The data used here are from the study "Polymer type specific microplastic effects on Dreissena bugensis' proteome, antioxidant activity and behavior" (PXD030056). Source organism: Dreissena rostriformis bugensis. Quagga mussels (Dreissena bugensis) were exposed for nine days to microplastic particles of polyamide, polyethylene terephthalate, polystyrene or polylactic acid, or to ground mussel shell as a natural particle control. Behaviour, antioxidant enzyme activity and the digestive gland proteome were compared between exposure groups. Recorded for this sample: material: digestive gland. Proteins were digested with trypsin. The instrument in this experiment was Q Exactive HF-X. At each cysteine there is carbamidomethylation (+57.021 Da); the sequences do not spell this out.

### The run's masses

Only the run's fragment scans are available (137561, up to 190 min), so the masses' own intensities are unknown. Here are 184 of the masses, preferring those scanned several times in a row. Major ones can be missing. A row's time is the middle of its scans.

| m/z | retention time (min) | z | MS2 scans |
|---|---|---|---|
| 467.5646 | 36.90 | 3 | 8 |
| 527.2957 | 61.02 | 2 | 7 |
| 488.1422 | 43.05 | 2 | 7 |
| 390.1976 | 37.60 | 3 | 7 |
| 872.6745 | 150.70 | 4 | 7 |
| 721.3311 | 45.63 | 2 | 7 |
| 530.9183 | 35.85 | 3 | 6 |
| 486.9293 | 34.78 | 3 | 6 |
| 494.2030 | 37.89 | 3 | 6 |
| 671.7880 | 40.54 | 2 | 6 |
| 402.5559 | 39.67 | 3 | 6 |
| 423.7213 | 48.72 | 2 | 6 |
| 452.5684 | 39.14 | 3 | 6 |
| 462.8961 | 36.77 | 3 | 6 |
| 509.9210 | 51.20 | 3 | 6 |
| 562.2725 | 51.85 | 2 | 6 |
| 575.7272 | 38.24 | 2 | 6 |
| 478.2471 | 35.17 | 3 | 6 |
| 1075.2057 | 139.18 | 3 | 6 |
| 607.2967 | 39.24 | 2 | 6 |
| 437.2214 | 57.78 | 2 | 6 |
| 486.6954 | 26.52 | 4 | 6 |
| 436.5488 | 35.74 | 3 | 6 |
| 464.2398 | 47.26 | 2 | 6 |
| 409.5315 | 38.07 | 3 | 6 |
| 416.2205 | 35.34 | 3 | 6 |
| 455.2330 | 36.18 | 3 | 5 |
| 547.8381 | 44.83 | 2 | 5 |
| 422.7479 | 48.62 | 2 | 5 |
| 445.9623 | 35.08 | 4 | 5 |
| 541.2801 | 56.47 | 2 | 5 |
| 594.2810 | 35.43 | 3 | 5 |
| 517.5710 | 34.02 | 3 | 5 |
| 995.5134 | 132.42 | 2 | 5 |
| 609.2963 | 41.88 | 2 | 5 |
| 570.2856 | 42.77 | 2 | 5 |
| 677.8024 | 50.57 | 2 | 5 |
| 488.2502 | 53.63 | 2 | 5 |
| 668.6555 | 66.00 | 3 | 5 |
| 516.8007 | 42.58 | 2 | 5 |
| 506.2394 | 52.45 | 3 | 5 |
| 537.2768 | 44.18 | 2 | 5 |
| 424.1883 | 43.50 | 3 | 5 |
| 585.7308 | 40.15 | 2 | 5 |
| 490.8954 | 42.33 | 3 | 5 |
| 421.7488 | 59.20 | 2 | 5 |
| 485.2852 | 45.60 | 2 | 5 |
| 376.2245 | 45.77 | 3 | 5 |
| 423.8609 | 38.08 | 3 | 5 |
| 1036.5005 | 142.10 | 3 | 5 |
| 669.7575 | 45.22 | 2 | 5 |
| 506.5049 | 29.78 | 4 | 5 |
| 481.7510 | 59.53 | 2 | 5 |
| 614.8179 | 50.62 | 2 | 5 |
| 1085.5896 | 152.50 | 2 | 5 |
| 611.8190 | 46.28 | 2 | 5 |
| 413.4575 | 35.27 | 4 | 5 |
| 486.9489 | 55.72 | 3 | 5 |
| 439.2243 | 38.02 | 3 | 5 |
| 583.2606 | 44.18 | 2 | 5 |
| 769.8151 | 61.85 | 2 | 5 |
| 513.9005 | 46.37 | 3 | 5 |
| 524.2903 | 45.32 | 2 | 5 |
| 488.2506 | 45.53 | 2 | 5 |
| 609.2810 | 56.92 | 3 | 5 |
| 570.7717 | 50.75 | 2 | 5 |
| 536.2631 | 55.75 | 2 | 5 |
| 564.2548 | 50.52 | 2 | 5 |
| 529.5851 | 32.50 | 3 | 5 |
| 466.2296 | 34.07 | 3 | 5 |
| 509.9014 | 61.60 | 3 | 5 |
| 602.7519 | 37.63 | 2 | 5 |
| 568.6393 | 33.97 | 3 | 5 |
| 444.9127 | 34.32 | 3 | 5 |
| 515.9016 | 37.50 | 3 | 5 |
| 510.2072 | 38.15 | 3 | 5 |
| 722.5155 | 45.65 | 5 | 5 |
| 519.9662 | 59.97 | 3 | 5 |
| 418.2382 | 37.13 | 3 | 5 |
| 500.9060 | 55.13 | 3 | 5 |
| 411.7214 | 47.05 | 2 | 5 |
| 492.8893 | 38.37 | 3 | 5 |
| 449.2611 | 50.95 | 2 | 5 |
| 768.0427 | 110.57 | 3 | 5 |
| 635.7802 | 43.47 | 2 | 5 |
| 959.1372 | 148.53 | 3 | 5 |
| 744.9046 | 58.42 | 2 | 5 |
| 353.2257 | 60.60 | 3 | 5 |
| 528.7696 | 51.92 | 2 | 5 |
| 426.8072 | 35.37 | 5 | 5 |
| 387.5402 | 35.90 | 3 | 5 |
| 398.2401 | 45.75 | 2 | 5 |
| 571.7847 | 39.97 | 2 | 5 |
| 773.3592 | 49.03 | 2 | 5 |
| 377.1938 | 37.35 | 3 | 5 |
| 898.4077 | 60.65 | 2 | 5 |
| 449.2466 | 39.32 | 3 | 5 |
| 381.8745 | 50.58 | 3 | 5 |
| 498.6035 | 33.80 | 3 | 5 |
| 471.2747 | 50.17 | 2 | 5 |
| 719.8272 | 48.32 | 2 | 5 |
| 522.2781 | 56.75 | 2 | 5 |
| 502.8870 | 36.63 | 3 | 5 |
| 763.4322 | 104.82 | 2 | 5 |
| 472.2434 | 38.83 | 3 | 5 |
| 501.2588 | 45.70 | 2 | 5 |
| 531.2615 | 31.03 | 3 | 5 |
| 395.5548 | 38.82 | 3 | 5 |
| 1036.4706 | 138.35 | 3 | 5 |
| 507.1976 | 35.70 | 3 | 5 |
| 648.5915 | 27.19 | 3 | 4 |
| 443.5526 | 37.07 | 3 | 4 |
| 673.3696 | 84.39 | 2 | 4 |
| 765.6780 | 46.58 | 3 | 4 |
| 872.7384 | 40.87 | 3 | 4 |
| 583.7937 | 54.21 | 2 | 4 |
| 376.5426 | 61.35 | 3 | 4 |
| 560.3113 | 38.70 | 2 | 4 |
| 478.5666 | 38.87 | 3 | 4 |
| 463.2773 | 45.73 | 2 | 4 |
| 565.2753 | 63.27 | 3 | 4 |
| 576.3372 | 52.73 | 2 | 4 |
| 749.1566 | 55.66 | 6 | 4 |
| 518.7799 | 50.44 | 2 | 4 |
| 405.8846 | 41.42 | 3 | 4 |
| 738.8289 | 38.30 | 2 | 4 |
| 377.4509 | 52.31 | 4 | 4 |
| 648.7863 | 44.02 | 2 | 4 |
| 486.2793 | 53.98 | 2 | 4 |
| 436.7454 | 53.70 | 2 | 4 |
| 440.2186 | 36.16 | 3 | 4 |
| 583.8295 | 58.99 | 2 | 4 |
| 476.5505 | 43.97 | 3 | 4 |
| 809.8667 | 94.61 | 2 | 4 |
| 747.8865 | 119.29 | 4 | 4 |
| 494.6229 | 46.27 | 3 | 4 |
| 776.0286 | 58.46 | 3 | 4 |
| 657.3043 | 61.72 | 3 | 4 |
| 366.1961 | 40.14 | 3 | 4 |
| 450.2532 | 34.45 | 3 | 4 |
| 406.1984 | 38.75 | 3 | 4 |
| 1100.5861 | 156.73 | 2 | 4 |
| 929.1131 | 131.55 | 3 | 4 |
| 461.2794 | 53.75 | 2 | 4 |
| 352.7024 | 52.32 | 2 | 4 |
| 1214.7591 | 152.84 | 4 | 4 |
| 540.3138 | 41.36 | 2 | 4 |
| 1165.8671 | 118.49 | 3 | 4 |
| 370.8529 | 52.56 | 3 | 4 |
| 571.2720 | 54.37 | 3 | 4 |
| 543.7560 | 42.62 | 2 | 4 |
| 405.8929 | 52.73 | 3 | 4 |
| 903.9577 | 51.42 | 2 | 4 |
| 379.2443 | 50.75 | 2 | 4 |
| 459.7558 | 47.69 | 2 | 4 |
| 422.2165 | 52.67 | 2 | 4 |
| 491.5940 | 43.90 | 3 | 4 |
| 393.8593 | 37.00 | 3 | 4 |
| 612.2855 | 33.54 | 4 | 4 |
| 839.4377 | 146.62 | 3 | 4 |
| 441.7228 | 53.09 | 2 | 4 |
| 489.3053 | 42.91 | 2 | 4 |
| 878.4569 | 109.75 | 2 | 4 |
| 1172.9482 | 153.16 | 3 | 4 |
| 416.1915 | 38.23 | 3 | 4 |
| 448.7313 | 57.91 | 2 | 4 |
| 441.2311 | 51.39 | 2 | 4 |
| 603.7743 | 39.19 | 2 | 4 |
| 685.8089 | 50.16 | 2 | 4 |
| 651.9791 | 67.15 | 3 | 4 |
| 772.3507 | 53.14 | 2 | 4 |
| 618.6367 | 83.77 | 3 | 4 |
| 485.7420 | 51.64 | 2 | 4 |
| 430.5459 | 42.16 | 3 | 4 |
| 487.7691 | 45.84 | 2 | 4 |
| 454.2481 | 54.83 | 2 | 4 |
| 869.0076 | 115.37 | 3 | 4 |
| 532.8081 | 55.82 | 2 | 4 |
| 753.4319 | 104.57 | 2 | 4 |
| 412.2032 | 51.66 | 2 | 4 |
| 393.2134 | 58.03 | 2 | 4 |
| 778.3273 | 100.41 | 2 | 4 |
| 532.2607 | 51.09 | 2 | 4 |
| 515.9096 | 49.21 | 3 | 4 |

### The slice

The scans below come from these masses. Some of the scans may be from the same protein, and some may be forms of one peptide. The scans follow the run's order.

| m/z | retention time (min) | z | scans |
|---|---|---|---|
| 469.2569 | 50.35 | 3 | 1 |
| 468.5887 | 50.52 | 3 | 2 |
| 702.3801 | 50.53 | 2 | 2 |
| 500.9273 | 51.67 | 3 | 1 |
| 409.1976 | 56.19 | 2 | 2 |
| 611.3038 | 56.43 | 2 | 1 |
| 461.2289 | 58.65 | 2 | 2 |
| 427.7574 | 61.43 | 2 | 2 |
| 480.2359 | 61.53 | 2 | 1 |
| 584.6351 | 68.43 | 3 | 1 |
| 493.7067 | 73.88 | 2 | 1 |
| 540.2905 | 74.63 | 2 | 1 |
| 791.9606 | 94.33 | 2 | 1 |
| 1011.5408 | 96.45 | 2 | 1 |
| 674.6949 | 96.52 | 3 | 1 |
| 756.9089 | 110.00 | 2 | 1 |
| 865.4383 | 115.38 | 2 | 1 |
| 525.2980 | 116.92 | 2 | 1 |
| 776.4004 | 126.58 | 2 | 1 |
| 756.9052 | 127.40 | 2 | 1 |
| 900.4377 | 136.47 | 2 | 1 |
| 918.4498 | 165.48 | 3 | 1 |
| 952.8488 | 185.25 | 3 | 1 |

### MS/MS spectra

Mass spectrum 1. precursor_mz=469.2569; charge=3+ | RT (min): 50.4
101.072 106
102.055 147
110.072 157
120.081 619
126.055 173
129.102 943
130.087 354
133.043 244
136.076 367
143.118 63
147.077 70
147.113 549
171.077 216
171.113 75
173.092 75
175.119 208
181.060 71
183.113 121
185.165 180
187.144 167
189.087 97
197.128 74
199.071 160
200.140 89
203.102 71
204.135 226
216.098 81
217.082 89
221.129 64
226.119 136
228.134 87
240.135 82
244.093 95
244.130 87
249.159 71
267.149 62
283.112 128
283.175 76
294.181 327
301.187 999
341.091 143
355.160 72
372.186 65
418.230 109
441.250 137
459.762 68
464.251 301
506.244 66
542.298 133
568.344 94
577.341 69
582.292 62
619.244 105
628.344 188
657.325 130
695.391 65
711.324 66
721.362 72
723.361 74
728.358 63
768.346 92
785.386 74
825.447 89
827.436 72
Assigned peaks:
147.113 → y1 +K
204.135 → y2 +G
301.187 → y3 +P
464.251 → y4 +Y
577.341 → y5 +I
228.134 → b2 +LN
728.358 → b6
129.102 → y1-18
130.087 → y1-17
283.175 → y3-18
582.292 → b5-18
200.140 → a2
372.186 → internal NEK
101.072 → imm Q
102.055 → imm E
136.076 → imm Y
Interpretation: LNEKDQVIYPGK isolated at M+2
Estimated confidence: 0.99
Runners-up: n/a
Source protein: Alanine--glyoxylate aminotransferase (DPMN_090540, A0A9D4KY91, Dreissena polymorpha)

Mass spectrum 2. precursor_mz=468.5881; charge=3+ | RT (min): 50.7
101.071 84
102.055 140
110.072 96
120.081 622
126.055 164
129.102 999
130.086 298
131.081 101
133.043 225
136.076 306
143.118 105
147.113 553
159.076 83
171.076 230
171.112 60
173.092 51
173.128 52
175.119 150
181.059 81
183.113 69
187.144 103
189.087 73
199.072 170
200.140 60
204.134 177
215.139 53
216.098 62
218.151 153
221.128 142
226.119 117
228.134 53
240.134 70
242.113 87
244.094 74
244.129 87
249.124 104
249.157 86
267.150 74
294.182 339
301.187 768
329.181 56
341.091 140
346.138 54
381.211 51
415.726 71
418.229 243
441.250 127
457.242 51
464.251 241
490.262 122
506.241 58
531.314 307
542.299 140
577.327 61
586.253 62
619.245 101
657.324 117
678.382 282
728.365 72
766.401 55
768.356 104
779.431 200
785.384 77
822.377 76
Assigned peaks:
147.113 → y1 +K
204.134 → y2 +G
301.187 → y3 +P
464.251 → y4 +Y
228.134 → b2 +LN
728.365 → b6
129.102 → y1-18
130.086 → y1-17
200.140 → a2
329.181 → a3
101.071 → imm Q
102.055 → imm E
136.076 → imm Y
Interpretation: LNEKDQVIYPGK
Estimated confidence: 0.99
Runners-up: n/a
Source protein: Alanine--glyoxylate aminotransferase (DPMN_090540, A0A9D4KY91, Dreissena polymorpha)

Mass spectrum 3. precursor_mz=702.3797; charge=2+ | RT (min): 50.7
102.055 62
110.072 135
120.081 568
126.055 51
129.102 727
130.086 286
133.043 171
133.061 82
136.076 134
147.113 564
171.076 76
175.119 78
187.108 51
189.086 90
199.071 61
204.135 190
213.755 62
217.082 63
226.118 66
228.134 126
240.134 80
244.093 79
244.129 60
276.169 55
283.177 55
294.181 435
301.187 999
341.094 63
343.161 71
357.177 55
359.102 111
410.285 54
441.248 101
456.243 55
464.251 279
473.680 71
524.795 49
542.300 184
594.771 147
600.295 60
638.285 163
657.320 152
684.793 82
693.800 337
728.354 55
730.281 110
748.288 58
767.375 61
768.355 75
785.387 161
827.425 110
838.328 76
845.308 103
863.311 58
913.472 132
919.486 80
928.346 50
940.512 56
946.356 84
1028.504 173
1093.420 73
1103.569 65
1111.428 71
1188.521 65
Same neutral mass as scan 2, at another charge and at about the same time. The peaks in common include scan 2's b2, b6, y1, y2, y3 and y4.
Assigned peaks:
147.113 → y1 +K
204.135 → y2 +G
301.187 → y3 +P
464.251 → y4 +Y
919.486 → y8
228.134 → b2 +LN
357.177 → b3 +E
600.295 → b5 +KD
728.354 → b6 +Q
827.425 → b7 +V
940.512 → b8 +I
1103.569 → b9 +Y
129.102 → y1-18
130.086 → y1-17
187.108 → y2-17
283.177 → y3-18
343.161 → internal DQV
456.243 → internal DQVI
102.055 → imm E
136.076 → imm Y
Interpretation: LNEKDQVIYPGK
Estimated confidence: 0.99
Runners-up: n/a
Source protein: Alanine--glyoxylate aminotransferase (DPMN_090540, A0A9D4KY91, Dreissena polymorpha)

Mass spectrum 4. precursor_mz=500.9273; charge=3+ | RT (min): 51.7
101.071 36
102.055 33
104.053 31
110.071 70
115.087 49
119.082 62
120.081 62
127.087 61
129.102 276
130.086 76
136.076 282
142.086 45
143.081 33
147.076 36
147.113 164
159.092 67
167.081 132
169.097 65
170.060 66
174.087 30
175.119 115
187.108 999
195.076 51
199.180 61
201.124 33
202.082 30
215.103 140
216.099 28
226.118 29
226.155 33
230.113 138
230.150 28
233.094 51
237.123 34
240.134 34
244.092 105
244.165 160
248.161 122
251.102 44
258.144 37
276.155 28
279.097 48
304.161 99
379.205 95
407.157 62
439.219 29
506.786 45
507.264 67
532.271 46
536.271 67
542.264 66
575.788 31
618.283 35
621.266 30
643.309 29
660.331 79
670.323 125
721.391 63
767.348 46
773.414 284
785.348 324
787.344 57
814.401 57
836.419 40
Assigned peaks:
175.119 → y1 +R
814.401 → y7
542.264 → y10-17(2+)
104.053 → imm M
110.071 → imm H
Interpretation: TLSVNATARMSHGR
Estimated confidence: 0.35
Runners-up: something else (0.65)
Source protein: Uncharacterized protein (DPMN_007776, A0A9D4MWT6, Dreissena polymorpha), if the peptide is right

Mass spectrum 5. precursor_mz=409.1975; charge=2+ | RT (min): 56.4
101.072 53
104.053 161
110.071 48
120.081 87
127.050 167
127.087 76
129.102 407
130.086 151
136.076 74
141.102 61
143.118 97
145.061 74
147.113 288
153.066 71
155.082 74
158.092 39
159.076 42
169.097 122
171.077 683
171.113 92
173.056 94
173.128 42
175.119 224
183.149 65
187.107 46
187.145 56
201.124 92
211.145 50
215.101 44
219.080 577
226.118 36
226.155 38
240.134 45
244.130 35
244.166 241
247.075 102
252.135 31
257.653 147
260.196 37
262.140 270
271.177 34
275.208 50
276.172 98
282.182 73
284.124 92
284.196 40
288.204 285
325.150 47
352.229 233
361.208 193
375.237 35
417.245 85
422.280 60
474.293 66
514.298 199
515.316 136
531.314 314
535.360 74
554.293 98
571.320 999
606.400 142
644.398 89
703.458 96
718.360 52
Assigned peaks:
175.119 → y1 +R
288.204 → y2 +L
417.245 → y3 +E
514.298 → y4 +P
257.653 → y4(2+)
571.320 → y5 +G
247.075 → b2 +DM
158.092 → y1-17
271.177 → y2-17
554.293 → y5-17
219.080 → a2
284.124 → internal GPE
104.053 → imm M
Interpretation: DMGPELR
Estimated confidence: 0.99
Runners-up: n/a
Source protein: Glutathione synthetase (DPMN_140667, A0A9D4G854, Dreissena polymorpha)

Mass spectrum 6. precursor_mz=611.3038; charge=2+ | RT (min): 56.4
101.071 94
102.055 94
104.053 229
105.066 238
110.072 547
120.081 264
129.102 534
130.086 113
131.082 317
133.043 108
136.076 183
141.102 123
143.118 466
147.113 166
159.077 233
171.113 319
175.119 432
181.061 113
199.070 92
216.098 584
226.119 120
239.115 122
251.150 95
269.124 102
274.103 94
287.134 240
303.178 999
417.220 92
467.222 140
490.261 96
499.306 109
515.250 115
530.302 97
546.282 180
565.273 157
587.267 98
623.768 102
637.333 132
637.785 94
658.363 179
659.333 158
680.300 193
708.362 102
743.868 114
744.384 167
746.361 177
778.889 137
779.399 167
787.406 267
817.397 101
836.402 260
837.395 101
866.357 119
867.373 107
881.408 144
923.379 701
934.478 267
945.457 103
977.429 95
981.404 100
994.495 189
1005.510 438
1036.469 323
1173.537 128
Assigned peaks:
175.119 → y1 +R
417.220 → y3 +QN
530.302 → y4 +L
658.363 → y5 +Q
787.406 → y6 +E
934.478 → y7 +F
1005.510 → y8 +A
216.098 → b2 +SQ
287.134 → b3 +A
199.070 → b2-17
269.124 → b3-18
101.071 → imm Q
102.055 → imm E
120.081 → imm F
Interpretation: SQAFEQLQNR isolated at M+1
Estimated confidence: 0.99
Runners-up: n/a
Source protein: E3 ubiquitin-protein ligase (DPMN_175951, A0A9D4E927, Dreissena polymorpha)

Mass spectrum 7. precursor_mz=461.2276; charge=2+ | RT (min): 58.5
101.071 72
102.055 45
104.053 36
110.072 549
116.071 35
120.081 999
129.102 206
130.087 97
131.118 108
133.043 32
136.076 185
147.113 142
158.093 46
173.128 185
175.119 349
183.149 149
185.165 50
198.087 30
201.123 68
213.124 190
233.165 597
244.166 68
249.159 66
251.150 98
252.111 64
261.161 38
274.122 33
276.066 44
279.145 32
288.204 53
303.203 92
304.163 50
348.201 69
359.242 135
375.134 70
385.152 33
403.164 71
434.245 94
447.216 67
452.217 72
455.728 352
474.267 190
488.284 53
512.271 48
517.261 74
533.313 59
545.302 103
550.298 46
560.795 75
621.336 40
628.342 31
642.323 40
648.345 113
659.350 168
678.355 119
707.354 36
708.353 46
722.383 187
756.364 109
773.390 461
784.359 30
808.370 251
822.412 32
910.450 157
Assigned peaks:
147.113 → y1 +K
303.203 → y3 +GV
434.245 → y4 +M
533.313 → y5 +V
648.345 → y6 +D
808.370 → y7 +C
274.122 → b2 +IC
129.102 → y1-18
130.087 → y1-17
104.053 → imm M
133.043 → imm C(cam)
Interpretation: ICDVMGVK
Estimated confidence: 0.90
Runners-up: n/a
Source protein: Alanine--glyoxylate aminotransferase (DPMN_090540, A0A9D4KY91, Dreissena polymorpha)

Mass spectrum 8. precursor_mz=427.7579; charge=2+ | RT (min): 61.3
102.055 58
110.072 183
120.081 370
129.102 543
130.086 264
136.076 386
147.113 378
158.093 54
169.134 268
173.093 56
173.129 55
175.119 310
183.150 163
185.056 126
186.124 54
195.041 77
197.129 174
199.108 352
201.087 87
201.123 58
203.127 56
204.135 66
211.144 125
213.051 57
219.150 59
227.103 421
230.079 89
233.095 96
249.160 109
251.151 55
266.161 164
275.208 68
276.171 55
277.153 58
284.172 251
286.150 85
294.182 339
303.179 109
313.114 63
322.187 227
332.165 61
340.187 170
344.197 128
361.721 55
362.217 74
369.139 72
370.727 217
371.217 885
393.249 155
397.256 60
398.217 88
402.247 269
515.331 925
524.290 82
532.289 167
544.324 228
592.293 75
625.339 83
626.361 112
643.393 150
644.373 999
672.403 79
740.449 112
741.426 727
Assigned peaks:
175.119 → y1 +R
303.179 → y2 +Q
402.247 → y3 +V
515.331 → y4 +L
644.373 → y5 +E
741.426 → y6 +P
371.217 → y6(2+)
211.144 → b2 +IP
340.187 → b3 +E
158.093 → y1-17
286.150 → y2-17
626.361 → y5-18
183.150 → a2
102.055 → imm E
Interpretation: IPELVQR
Estimated confidence: 0.99
Runners-up: n/a
Source protein: Glutathione synthetase (DPMN_140667, A0A9D4G854, Dreissena polymorpha)

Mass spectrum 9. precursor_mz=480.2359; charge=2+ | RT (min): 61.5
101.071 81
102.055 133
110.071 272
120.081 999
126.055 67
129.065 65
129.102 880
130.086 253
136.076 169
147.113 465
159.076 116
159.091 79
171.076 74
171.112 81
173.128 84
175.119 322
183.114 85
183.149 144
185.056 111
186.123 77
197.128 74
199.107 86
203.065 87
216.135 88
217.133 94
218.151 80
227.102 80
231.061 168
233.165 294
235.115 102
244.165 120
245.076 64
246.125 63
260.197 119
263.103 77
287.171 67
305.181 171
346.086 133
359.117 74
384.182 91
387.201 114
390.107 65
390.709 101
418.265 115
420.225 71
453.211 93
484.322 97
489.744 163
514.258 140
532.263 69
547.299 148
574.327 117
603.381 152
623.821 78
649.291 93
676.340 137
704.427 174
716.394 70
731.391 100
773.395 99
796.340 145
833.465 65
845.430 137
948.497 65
Assigned peaks: -
Interpretation: no confident match
Part of the spectrum fits: LFDDDETGKISAK, charge 3, m/z 480.24; its peaks: y1 147.113, y2 218.151, y3 305.181, y4 418.265, y6 603.381, y7 704.427, y9 948.497

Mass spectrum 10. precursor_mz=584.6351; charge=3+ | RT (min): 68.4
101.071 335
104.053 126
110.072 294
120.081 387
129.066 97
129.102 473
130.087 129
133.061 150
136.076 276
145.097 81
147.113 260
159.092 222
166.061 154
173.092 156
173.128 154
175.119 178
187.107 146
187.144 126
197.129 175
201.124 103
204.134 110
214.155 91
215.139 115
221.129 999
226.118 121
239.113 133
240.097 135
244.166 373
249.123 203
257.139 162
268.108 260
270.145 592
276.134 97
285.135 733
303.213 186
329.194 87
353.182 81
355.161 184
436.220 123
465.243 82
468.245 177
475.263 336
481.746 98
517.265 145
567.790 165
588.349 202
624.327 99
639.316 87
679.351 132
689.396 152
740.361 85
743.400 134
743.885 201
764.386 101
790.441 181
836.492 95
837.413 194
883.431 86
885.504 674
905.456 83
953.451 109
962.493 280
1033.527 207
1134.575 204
Assigned peaks:
147.113 → y1 +K
303.213 → y2 +R
475.263 → y4 +GD
588.349 → y5 +L
689.396 → y6 +T
790.441 → y7 +T
905.456 → y8 +D
962.493 → y9 +G
481.746 → y9(2+)
1033.527 → y10 +A
517.265 → y10(2+)
1134.575 → y11 +T
567.790 → y11(2+)
624.327 → y12(2+) +L
249.123 → b2 +TF
129.102 → y1-18
130.087 → y1-17
679.351 → y13-18(2+)
743.885 → y14-17(2+)
221.129 → a2
101.071 → imm Q
120.081 → imm F
Interpretation: TFQQLTAGDTTLGDRK
Estimated confidence: 0.99
Runners-up: n/a
Source protein: Glutathione synthetase (DPMN_140667, A0A9D4G854, Dreissena polymorpha)

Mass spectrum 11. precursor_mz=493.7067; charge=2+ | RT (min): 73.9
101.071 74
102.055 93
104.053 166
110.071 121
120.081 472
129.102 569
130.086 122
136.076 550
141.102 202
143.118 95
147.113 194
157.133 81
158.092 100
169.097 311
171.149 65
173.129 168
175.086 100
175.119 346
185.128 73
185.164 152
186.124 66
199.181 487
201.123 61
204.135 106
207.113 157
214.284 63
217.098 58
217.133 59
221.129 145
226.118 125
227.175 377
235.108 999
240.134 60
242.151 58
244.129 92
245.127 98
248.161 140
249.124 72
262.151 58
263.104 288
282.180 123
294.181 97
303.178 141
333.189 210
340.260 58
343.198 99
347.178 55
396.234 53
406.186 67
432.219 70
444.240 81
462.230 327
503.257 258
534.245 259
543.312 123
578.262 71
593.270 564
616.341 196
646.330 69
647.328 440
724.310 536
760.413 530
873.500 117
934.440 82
Assigned peaks:
175.119 → y1 +R
262.151 → y2 +S
333.189 → y3 +A
462.230 → y4 +E
593.270 → y5 +M
724.310 → y6 +M
263.104 → b2 +DF
158.092 → y1-17
245.127 → y2-17
235.108 → a2
102.055 → imm E
104.053 → imm M
120.081 → imm F
Interpretation: DFMMEASR
Estimated confidence: 0.99
Runners-up: n/a
Source protein: Glutathione synthetase (DPMN_140667, A0A9D4G854, Dreissena polymorpha)

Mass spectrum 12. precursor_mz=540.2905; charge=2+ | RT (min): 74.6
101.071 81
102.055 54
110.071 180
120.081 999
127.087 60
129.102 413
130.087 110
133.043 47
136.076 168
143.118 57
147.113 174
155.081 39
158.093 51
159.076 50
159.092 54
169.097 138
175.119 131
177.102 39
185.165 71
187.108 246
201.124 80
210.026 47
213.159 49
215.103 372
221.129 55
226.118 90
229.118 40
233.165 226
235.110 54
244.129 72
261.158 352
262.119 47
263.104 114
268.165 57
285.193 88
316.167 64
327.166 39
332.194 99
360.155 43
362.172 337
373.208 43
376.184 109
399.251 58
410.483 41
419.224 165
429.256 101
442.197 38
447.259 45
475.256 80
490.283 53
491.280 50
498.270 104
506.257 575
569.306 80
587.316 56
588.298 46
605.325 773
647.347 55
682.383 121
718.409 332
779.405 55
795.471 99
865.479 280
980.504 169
Assigned peaks:
147.113 → y1 +K
261.158 → y2 +N
332.194 → y3 +A
419.224 → y4 +S
506.257 → y5 +S
605.325 → y6 +V
718.409 → y7 +L
865.479 → y8 +F
980.504 → y9 +D
215.103 → b2 +VD
362.172 → b3 +F
475.256 → b4 +L
129.102 → y1-18
130.087 → y1-17
244.129 → y2-17
587.316 → y6-18
588.298 → y6-17
187.108 → a2
447.259 → a4
159.076 → internal SA
185.165 → internal LV-28
213.159 → internal LV
235.110 → internal DF-28
263.104 → internal DF
376.184 → internal DFL
120.081 → imm F
Interpretation: VDFLVSSANK
Estimated confidence: 0.99
Runners-up: n/a
Source protein: Alanine--glyoxylate aminotransferase (DPMN_090540, A0A9D4KY91, Dreissena polymorpha)

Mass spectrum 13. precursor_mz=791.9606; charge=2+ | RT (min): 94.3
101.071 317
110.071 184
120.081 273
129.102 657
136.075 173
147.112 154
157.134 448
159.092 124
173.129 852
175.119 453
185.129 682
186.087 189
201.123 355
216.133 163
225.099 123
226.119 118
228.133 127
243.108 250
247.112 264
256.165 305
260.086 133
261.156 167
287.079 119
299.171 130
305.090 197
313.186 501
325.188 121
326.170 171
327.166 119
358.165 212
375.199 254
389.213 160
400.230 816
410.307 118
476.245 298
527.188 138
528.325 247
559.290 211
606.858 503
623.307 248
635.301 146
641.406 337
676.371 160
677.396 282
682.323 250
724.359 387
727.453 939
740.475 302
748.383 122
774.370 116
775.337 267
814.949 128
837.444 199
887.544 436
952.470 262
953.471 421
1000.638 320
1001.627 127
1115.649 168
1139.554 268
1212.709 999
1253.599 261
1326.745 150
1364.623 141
Assigned peaks:
175.119 → y1 +R
400.230 → y3 +PQ
528.325 → y4 +K
641.406 → y5 +L
740.475 → y6 +V
887.544 → y7 +F
1000.638 → y8 +L
1115.649 → y9 +D
1212.709 → y10 +P
606.858 → y10(2+)
1326.745 → y11 +N
185.129 → b2 +AL
256.165 → b3 +A
157.134 → a2
299.171 → internal LAN
326.170 → internal PDL
101.071 → imm Q
120.081 → imm F
Interpretation: ALANPDLFVLKPQR isolated at M+1
Estimated confidence: 0.99
Runners-up: n/a
Source protein: Glutathione synthetase (DPMN_140667, A0A9D4G854, Dreissena polymorpha)

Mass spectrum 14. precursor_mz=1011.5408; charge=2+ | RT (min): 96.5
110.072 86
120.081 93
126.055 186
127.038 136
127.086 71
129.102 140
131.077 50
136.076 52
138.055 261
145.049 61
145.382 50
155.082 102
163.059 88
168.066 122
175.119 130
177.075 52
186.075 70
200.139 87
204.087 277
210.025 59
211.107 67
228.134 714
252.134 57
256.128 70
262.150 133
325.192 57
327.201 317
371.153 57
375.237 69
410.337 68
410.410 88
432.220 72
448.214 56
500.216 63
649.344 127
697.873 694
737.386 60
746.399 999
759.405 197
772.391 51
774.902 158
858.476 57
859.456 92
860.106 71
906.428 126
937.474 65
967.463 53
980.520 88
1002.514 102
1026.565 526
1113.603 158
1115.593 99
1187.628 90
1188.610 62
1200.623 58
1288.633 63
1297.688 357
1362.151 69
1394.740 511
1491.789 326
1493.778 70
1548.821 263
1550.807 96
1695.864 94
Assigned peaks:
175.119 → y1 +R
262.150 → y2 +S
375.237 → y3 +I
759.405 → y7
858.476 → y8 +V
1026.565 → y10 +PA
1113.603 → y11 +S
1200.623 → y12 +S
1297.688 → y13 +P
649.344 → y13(2+)
1394.740 → y14 +P
697.873 → y14(2+)
1491.789 → y15 +P
746.399 → y15(2+)
1548.821 → y16 +G
774.902 → y16(2+)
1695.864 → y17 +F
228.134 → b2 +VQ
327.201 → b3 +V
737.386 → y15-18(2+)
211.107 → b2-17
200.139 → a2
127.086 → internal GP-28
155.082 → internal GP
252.134 → internal GPP
256.128 → internal SPA
432.220 → internal QVFG
120.081 → imm F
Interpretation: VQVFGPPPSSPAVGNNVISR
Estimated confidence: 0.99
Runners-up: n/a
Source protein: EGF-like domain-containing protein (DPMN_006960, A0A9D4MSE4, Dreissena polymorpha)

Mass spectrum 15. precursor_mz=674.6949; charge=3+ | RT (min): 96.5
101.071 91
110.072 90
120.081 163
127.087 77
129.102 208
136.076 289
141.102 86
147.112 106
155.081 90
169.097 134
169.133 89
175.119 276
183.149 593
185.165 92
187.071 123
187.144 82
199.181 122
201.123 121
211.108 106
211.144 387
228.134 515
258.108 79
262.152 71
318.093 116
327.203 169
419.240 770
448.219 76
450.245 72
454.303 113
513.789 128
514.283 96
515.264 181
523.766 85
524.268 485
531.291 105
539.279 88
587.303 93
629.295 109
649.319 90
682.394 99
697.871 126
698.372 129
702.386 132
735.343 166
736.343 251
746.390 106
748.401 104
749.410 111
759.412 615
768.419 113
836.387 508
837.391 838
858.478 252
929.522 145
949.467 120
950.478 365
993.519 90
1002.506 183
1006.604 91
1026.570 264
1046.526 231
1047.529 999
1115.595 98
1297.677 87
Same neutral mass as scan 14, in a different charge state and at about the same time. The peaks in common include scan 14's y1, y2, y7, y8, y10, y13, y14(2+) and y15(2+).
Assigned peaks:
175.119 → y1 +R
262.152 → y2 +S
702.386 → y6
759.412 → y7 +G
858.478 → y8 +V
929.522 → y9 +A
1026.570 → y10 +P
513.789 → y10(2+)
1297.677 → y13 +PSS
697.871 → y14(2+) +P
746.390 → y15(2+) +P
228.134 → b2 +VQ
327.203 → b3 +V
531.291 → b5 +FG
211.108 → b2-17
539.279 → internal PSSPAV
101.071 → imm Q
120.081 → imm F
698.372 → y14(2+) iso1
Interpretation: VQVFGPPPSSPAVGNNVISR
Estimated confidence: 0.99
Runners-up: n/a
Source protein: EGF-like domain-containing protein (DPMN_006960, A0A9D4MSE4, Dreissena polymorpha)

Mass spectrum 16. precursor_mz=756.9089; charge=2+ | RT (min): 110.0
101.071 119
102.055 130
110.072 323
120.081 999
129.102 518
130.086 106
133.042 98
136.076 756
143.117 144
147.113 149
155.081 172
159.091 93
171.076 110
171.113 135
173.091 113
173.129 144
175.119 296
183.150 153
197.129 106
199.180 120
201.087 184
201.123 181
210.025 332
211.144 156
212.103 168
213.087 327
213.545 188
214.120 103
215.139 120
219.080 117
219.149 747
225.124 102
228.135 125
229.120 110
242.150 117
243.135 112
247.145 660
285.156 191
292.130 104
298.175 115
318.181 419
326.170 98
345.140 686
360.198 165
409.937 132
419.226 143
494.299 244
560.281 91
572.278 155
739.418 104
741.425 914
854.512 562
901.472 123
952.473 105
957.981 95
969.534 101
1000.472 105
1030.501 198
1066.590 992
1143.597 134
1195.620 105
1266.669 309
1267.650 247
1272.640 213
Assigned peaks:
175.119 → y1 +R
741.425 → y6
854.512 → y7 +I
969.534 → y8 +D
1066.590 → y9 +P
1266.669 → y11 +AE
247.145 → b2 +FV
318.181 → b3 +A
219.149 → a2
326.170 → internal PDI
101.071 → imm Q
102.055 → imm E
120.081 → imm F
Interpretation: FVAEPDIPELVQR
Estimated confidence: 0.99
Runners-up: n/a
Source protein: a variant or close relative of Glutathione synthetase (DPMN_140667, A0A9D4G854, Dreissena polymorpha)

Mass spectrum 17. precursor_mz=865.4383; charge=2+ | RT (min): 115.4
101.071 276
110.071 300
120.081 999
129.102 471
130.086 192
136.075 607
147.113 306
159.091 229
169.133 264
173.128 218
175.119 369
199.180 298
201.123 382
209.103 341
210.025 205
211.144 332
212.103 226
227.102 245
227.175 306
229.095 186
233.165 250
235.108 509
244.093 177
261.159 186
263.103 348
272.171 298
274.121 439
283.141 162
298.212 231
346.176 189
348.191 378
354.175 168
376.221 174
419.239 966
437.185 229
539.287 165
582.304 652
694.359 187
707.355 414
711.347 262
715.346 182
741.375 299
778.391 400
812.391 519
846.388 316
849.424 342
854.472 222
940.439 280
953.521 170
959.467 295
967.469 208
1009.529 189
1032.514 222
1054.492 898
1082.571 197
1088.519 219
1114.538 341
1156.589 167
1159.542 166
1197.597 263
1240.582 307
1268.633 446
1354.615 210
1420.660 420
Assigned peaks:
175.119 → y1 +R
715.346 → y7
846.388 → y8 +M
959.467 → y9 +L
1088.519 → y10 +E
1159.542 → y11 +A
1420.660 → y14 +GGF
211.144 → b2 +LP
101.071 → imm Q
120.081 → imm F
Interpretation: LPVGGFAELMGSNGPQR
Estimated confidence: 0.99
Runners-up: n/a
Source protein: E3 ubiquitin-protein ligase (DPMN_175951, A0A9D4E927, Dreissena polymorpha)

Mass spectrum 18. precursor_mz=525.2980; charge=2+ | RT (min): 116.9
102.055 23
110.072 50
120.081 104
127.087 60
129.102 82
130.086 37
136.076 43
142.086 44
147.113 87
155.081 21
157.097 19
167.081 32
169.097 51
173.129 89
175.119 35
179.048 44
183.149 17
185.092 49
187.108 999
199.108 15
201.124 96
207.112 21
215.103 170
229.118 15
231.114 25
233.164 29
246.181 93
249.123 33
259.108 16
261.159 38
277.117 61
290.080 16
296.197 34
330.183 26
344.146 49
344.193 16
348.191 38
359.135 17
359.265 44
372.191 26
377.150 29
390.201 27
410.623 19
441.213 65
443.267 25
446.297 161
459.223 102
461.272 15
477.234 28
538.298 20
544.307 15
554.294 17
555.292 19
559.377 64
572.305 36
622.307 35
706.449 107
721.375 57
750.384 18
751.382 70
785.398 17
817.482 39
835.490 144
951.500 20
Assigned peaks:
147.113 → y1 +K
246.181 → y2 +V
359.265 → y3 +L
446.297 → y4 +S
559.377 → y5 +I
706.449 → y6 +F
835.490 → y7 +E
215.103 → b2 +DV
344.146 → b3 +E
129.102 → y1-18
130.086 → y1-17
817.482 → y7-18
187.108 → a2
173.129 → internal IS-28
201.124 → internal IS
229.118 → internal VE
233.164 → internal FI-28
249.123 → internal EF-28
259.108 → internal EF-18
261.159 → internal FI
277.117 → internal EF
330.183 → internal FIS-18
348.191 → internal FIS
372.191 → internal EFI-18
390.201 → internal EFI
461.272 → internal FISL
477.234 → internal EFIS
102.055 → imm E
120.081 → imm F
Interpretation: DVEFISLVK
Estimated confidence: 0.99
Runners-up: n/a
Source protein: Alanine--glyoxylate aminotransferase (DPMN_090540, A0A9D4KY91, Dreissena polymorpha)

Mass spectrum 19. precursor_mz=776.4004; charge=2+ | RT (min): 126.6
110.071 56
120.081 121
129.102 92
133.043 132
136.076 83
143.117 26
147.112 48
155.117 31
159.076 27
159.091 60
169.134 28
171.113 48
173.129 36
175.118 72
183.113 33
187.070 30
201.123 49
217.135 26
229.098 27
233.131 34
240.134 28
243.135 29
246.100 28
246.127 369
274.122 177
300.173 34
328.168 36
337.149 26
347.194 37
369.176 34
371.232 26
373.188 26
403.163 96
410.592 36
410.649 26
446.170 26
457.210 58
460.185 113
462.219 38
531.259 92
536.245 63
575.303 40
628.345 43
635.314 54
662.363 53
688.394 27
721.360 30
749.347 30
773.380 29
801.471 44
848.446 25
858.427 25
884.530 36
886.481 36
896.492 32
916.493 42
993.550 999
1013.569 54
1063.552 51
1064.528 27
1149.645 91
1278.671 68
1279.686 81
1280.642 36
Assigned peaks:
175.118 → y1 +R
896.492 → y8
993.550 → y9 +P
1149.645 → y11 +GV
1278.671 → y12 +E
274.122 → b2 +CL
403.163 → b3 +E
460.185 → b4 +G
133.043 → a1
246.127 → a2
159.076 → internal EG-28
187.070 → internal EG
243.135 → internal LE
373.188 → internal PGFA
536.245 → internal PGFAY
635.314 → internal PGFAYV
120.081 → imm F
136.076 → imm Y
Interpretation: CLEGVPGFAYVIAR
Estimated confidence: 0.90
Runners-up: n/a
Source protein: Alanine--glyoxylate aminotransferase (DPMN_090540, A0A9D4KY91, Dreissena polymorpha)

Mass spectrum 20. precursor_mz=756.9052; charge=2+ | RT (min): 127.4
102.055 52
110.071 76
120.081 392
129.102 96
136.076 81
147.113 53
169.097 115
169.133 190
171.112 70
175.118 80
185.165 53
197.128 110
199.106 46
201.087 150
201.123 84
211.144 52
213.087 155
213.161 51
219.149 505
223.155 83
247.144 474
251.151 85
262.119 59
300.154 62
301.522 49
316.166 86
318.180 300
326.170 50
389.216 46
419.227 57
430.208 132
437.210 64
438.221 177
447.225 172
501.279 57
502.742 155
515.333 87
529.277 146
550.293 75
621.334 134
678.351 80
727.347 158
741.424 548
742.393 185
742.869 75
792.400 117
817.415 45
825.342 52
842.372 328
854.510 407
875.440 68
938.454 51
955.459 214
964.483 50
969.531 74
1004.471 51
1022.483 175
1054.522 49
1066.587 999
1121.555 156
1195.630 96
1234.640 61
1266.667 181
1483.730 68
The same precursor as scan 16, but 17 min later. The peaks in common include that scan's b2, b3, y1, y6, y7, y8, y9 and y11.
Assigned peaks:
175.118 → y1 +R
515.333 → y4 +LVQ
741.424 → y6 +PE
854.510 → y7 +I
969.531 → y8 +D
1066.587 → y9 +P
1195.630 → y10 +E
1266.667 → y11 +A
247.144 → b2 +FV
318.180 → b3 +A
447.225 → b4 +E
219.149 → a2
419.227 → a4
171.112 → internal VA
185.165 → internal LV-28
201.087 → internal AE
211.144 → internal IP
213.087 → internal PD
213.161 → internal LV
300.154 → internal VAE
326.170 → internal PDI
102.055 → imm E
120.081 → imm F
Interpretation: FVAEPDIPELVQR
Estimated confidence: 0.99
Runners-up: n/a
Source protein: a variant or close relative of Glutathione synthetase (DPMN_140667, A0A9D4G854, Dreissena polymorpha)

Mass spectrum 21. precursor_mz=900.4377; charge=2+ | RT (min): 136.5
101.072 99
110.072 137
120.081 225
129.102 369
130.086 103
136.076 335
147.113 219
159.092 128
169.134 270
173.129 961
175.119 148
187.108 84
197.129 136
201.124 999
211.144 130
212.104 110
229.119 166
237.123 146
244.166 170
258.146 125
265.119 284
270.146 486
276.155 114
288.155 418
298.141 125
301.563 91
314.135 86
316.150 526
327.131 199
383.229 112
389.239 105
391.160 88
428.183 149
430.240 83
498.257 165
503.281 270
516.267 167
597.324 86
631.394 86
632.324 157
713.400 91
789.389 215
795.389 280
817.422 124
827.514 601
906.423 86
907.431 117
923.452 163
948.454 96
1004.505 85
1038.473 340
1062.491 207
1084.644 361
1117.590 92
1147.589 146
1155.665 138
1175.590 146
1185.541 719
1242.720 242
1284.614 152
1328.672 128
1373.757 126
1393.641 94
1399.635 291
Assigned peaks:
147.113 → y1 +K
276.155 → y2 +E
389.239 → y3 +L
503.281 → y4 +N
632.324 → y5 +E
795.389 → y6 +Y
923.452 → y7 +Q
1038.473 → y8 +D
1185.541 → y9 +F
1284.614 → y10 +V
1399.635 → y11 +D
201.124 → b2 +SL
288.155 → b3 +S
516.267 → b5 +LD
129.102 → y1-18
130.086 → y1-17
258.146 → y2-18
906.423 → y7-17
270.146 → b3-18
383.229 → b4-18
498.257 → b5-18
597.324 → b6-18
173.129 → a2
229.119 → internal LD
298.141 → internal SLD-18
316.150 → internal SLD
391.160 → internal FDQ
101.072 → imm Q
120.081 → imm F
136.076 → imm Y
Interpretation: SLSLDVFDQYENLEK
Estimated confidence: 0.99
Runners-up: n/a
Source protein: Alanine--glyoxylate aminotransferase (DPMN_090540, A0A9D4KY91, Dreissena polymorpha)
Another precursor seems to contribute: TYYMSAGTVPVPIVFR, charge 2, m/z 900.97; its peaks: y1 175.119, b2 265.119, b3 428.183, y5 631.394, y7 827.514, y10 1084.644, y12 1242.720, y13 1373.757

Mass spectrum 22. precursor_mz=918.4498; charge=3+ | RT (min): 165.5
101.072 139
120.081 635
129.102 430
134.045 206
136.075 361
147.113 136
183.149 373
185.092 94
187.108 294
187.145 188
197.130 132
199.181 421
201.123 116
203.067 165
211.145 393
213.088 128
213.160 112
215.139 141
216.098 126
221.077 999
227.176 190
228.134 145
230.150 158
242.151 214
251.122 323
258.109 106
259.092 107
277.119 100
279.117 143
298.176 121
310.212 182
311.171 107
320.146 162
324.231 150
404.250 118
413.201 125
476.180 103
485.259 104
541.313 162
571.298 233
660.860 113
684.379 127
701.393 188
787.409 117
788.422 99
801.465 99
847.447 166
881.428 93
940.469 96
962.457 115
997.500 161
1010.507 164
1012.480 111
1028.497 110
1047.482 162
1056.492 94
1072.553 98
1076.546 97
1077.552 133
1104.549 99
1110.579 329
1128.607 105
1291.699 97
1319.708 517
Assigned peaks:
134.045 → y1 +D
221.077 → y2 +S
320.146 → y3 +V
230.150 → b2 +TK
940.469 → b9
997.500 → b10 +G
1110.579 → b11 +L
881.428 → b17(2+)
203.067 → y2-18
228.134 → internal GGL
298.176 → internal SPL
413.201 → internal LDSP
476.180 → internal SCLD
120.081 → imm F
Interpretation: TKPLEANEGGLFSGLSCLDSPLFVSD
Estimated confidence: 0.90
Runners-up: n/a
Source protein: Glutathione synthetase (DPMN_140667, A0A9D4G854, Dreissena polymorpha)

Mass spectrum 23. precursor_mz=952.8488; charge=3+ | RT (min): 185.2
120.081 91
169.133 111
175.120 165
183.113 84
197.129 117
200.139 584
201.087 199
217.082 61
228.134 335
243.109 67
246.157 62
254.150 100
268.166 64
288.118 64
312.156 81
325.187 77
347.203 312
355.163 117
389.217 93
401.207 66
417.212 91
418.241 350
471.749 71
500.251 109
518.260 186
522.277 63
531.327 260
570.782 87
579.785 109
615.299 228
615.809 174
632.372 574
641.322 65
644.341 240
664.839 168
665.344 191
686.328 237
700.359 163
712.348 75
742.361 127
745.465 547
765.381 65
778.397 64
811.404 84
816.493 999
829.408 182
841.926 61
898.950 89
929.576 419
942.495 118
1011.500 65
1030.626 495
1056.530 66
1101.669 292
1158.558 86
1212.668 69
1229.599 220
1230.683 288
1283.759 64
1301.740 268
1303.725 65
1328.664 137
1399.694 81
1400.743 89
Assigned peaks:
175.120 → y1 +R
246.157 → y2 +A
347.203 → y3 +T
418.241 → y4 +A
531.327 → y5 +L
632.372 → y6 +T
745.465 → y7 +L
816.493 → y8 +A
929.576 → y9 +I
1030.626 → y10 +T
1101.669 → y11 +A
1301.740 → y13 +AE
228.134 → b2 +NI
325.187 → b3 +P
644.341 → b6 +VGY
1056.530 → b10
200.139 → a2
169.133 → internal PV-28
197.129 → internal PV
201.087 → internal AE
217.082 → internal TD
254.150 → internal PVG
288.118 → internal TDA
312.156 → internal PDV
417.212 → internal PVGY
518.260 → internal PVGYT
Interpretation: NIPVGYTPDVLTDAVAEATIALTLATAR
Estimated confidence: 0.99
Runners-up: n/a
Source protein: Glyoxylate reductase/hydroxypyruvate reductase (DPMN_116984, A0A9D4QTW4, Dreissena polymorpha)

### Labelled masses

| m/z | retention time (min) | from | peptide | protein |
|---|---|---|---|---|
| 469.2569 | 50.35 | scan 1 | LNEKDQVIYPGK isolated at M+2 | Alanine--glyoxylate aminotransferase (A0A9D4KY91) |
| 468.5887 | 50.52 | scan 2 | LNEKDQVIYPGK | Alanine--glyoxylate aminotransferase (A0A9D4KY91) |
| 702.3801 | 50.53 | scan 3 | LNEKDQVIYPGK | Alanine--glyoxylate aminotransferase (A0A9D4KY91) |
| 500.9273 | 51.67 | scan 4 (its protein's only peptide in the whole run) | TLSVNATARMSHGR (only a guess) | Uncharacterized protein (A0A9D4MWT6), if the peptide is right (rests on one peptide) |
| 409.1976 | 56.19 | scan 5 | DMGPELR | Glutathione synthetase (A0A9D4G854) |
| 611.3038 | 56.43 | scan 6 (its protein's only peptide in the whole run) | SQAFEQLQNR isolated at M+1 | E3 ubiquitin-protein ligase (A0A9D4E927) (rests on one peptide) |
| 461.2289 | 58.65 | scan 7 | ICDVMGVK | Alanine--glyoxylate aminotransferase (A0A9D4KY91) |
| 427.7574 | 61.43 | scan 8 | IPELVQR | Glutathione synthetase (A0A9D4G854) |
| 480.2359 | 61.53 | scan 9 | unknown | - |
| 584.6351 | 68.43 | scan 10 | TFQQLTAGDTTLGDRK | Glutathione synthetase (A0A9D4G854) |
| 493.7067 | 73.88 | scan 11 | DFMMEASR | Glutathione synthetase (A0A9D4G854) |
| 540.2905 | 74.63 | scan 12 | VDFLVSSANK | Alanine--glyoxylate aminotransferase (A0A9D4KY91) |
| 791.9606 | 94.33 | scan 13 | ALANPDLFVLKPQR isolated at M+1 | Glutathione synthetase (A0A9D4G854) |
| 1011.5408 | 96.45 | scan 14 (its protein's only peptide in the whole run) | VQVFGPPPSSPAVGNNVISR | EGF-like domain-containing protein (A0A9D4MSE4) (rests on one peptide) |
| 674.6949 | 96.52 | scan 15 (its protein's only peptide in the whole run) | VQVFGPPPSSPAVGNNVISR | EGF-like domain-containing protein (A0A9D4MSE4) (rests on one peptide) |
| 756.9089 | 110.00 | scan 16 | FVAEPDIPELVQR | a variant or close relative of Glutathione synthetase (A0A9D4G854) |
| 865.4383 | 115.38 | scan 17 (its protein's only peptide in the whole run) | LPVGGFAELMGSNGPQR | E3 ubiquitin-protein ligase (A0A9D4E927) (rests on one peptide) |
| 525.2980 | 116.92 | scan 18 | DVEFISLVK | Alanine--glyoxylate aminotransferase (A0A9D4KY91) |
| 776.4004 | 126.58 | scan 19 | CLEGVPGFAYVIAR | Alanine--glyoxylate aminotransferase (A0A9D4KY91) |
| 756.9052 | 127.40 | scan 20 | FVAEPDIPELVQR | a variant or close relative of Glutathione synthetase (A0A9D4G854) |
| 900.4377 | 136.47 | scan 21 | SLSLDVFDQYENLEK | Alanine--glyoxylate aminotransferase (A0A9D4KY91) |
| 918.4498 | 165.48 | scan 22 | TKPLEANEGGLFSGLSCLDSPLFVSD | Glutathione synthetase (A0A9D4G854) |
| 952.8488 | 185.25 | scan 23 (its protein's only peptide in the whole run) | NIPVGYTPDVLTDAVAEATIALTLATAR | Glyoxylate reductase/hydroxypyruvate reductase (A0A9D4QTW4) (rests on one peptide) |

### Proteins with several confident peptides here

- Scans 1, 2, 3, 7, 12, 18, 19 and 21: 6 peptides of Alanine--glyoxylate aminotransferase (DPMN_090540, A0A9D4KY91, Dreissena polymorpha). These scans cover residues 65-73, 133-140, 221-244, 257-271 and 356-367 of its 408 residues.
- Scans 5, 8, 10, 11, 13, 16, 20 and 22: 7 peptides of Glutathione synthetase (DPMN_140667, A0A9D4G854, Dreissena polymorpha) or of its close relatives.
- Scans 6 and 17: 2 peptides of E3 ubiquitin-protein ligase (DPMN_175951, A0A9D4E927, Dreissena polymorpha). These scans cover residues 320-329 and 752-768 of its 818 residues.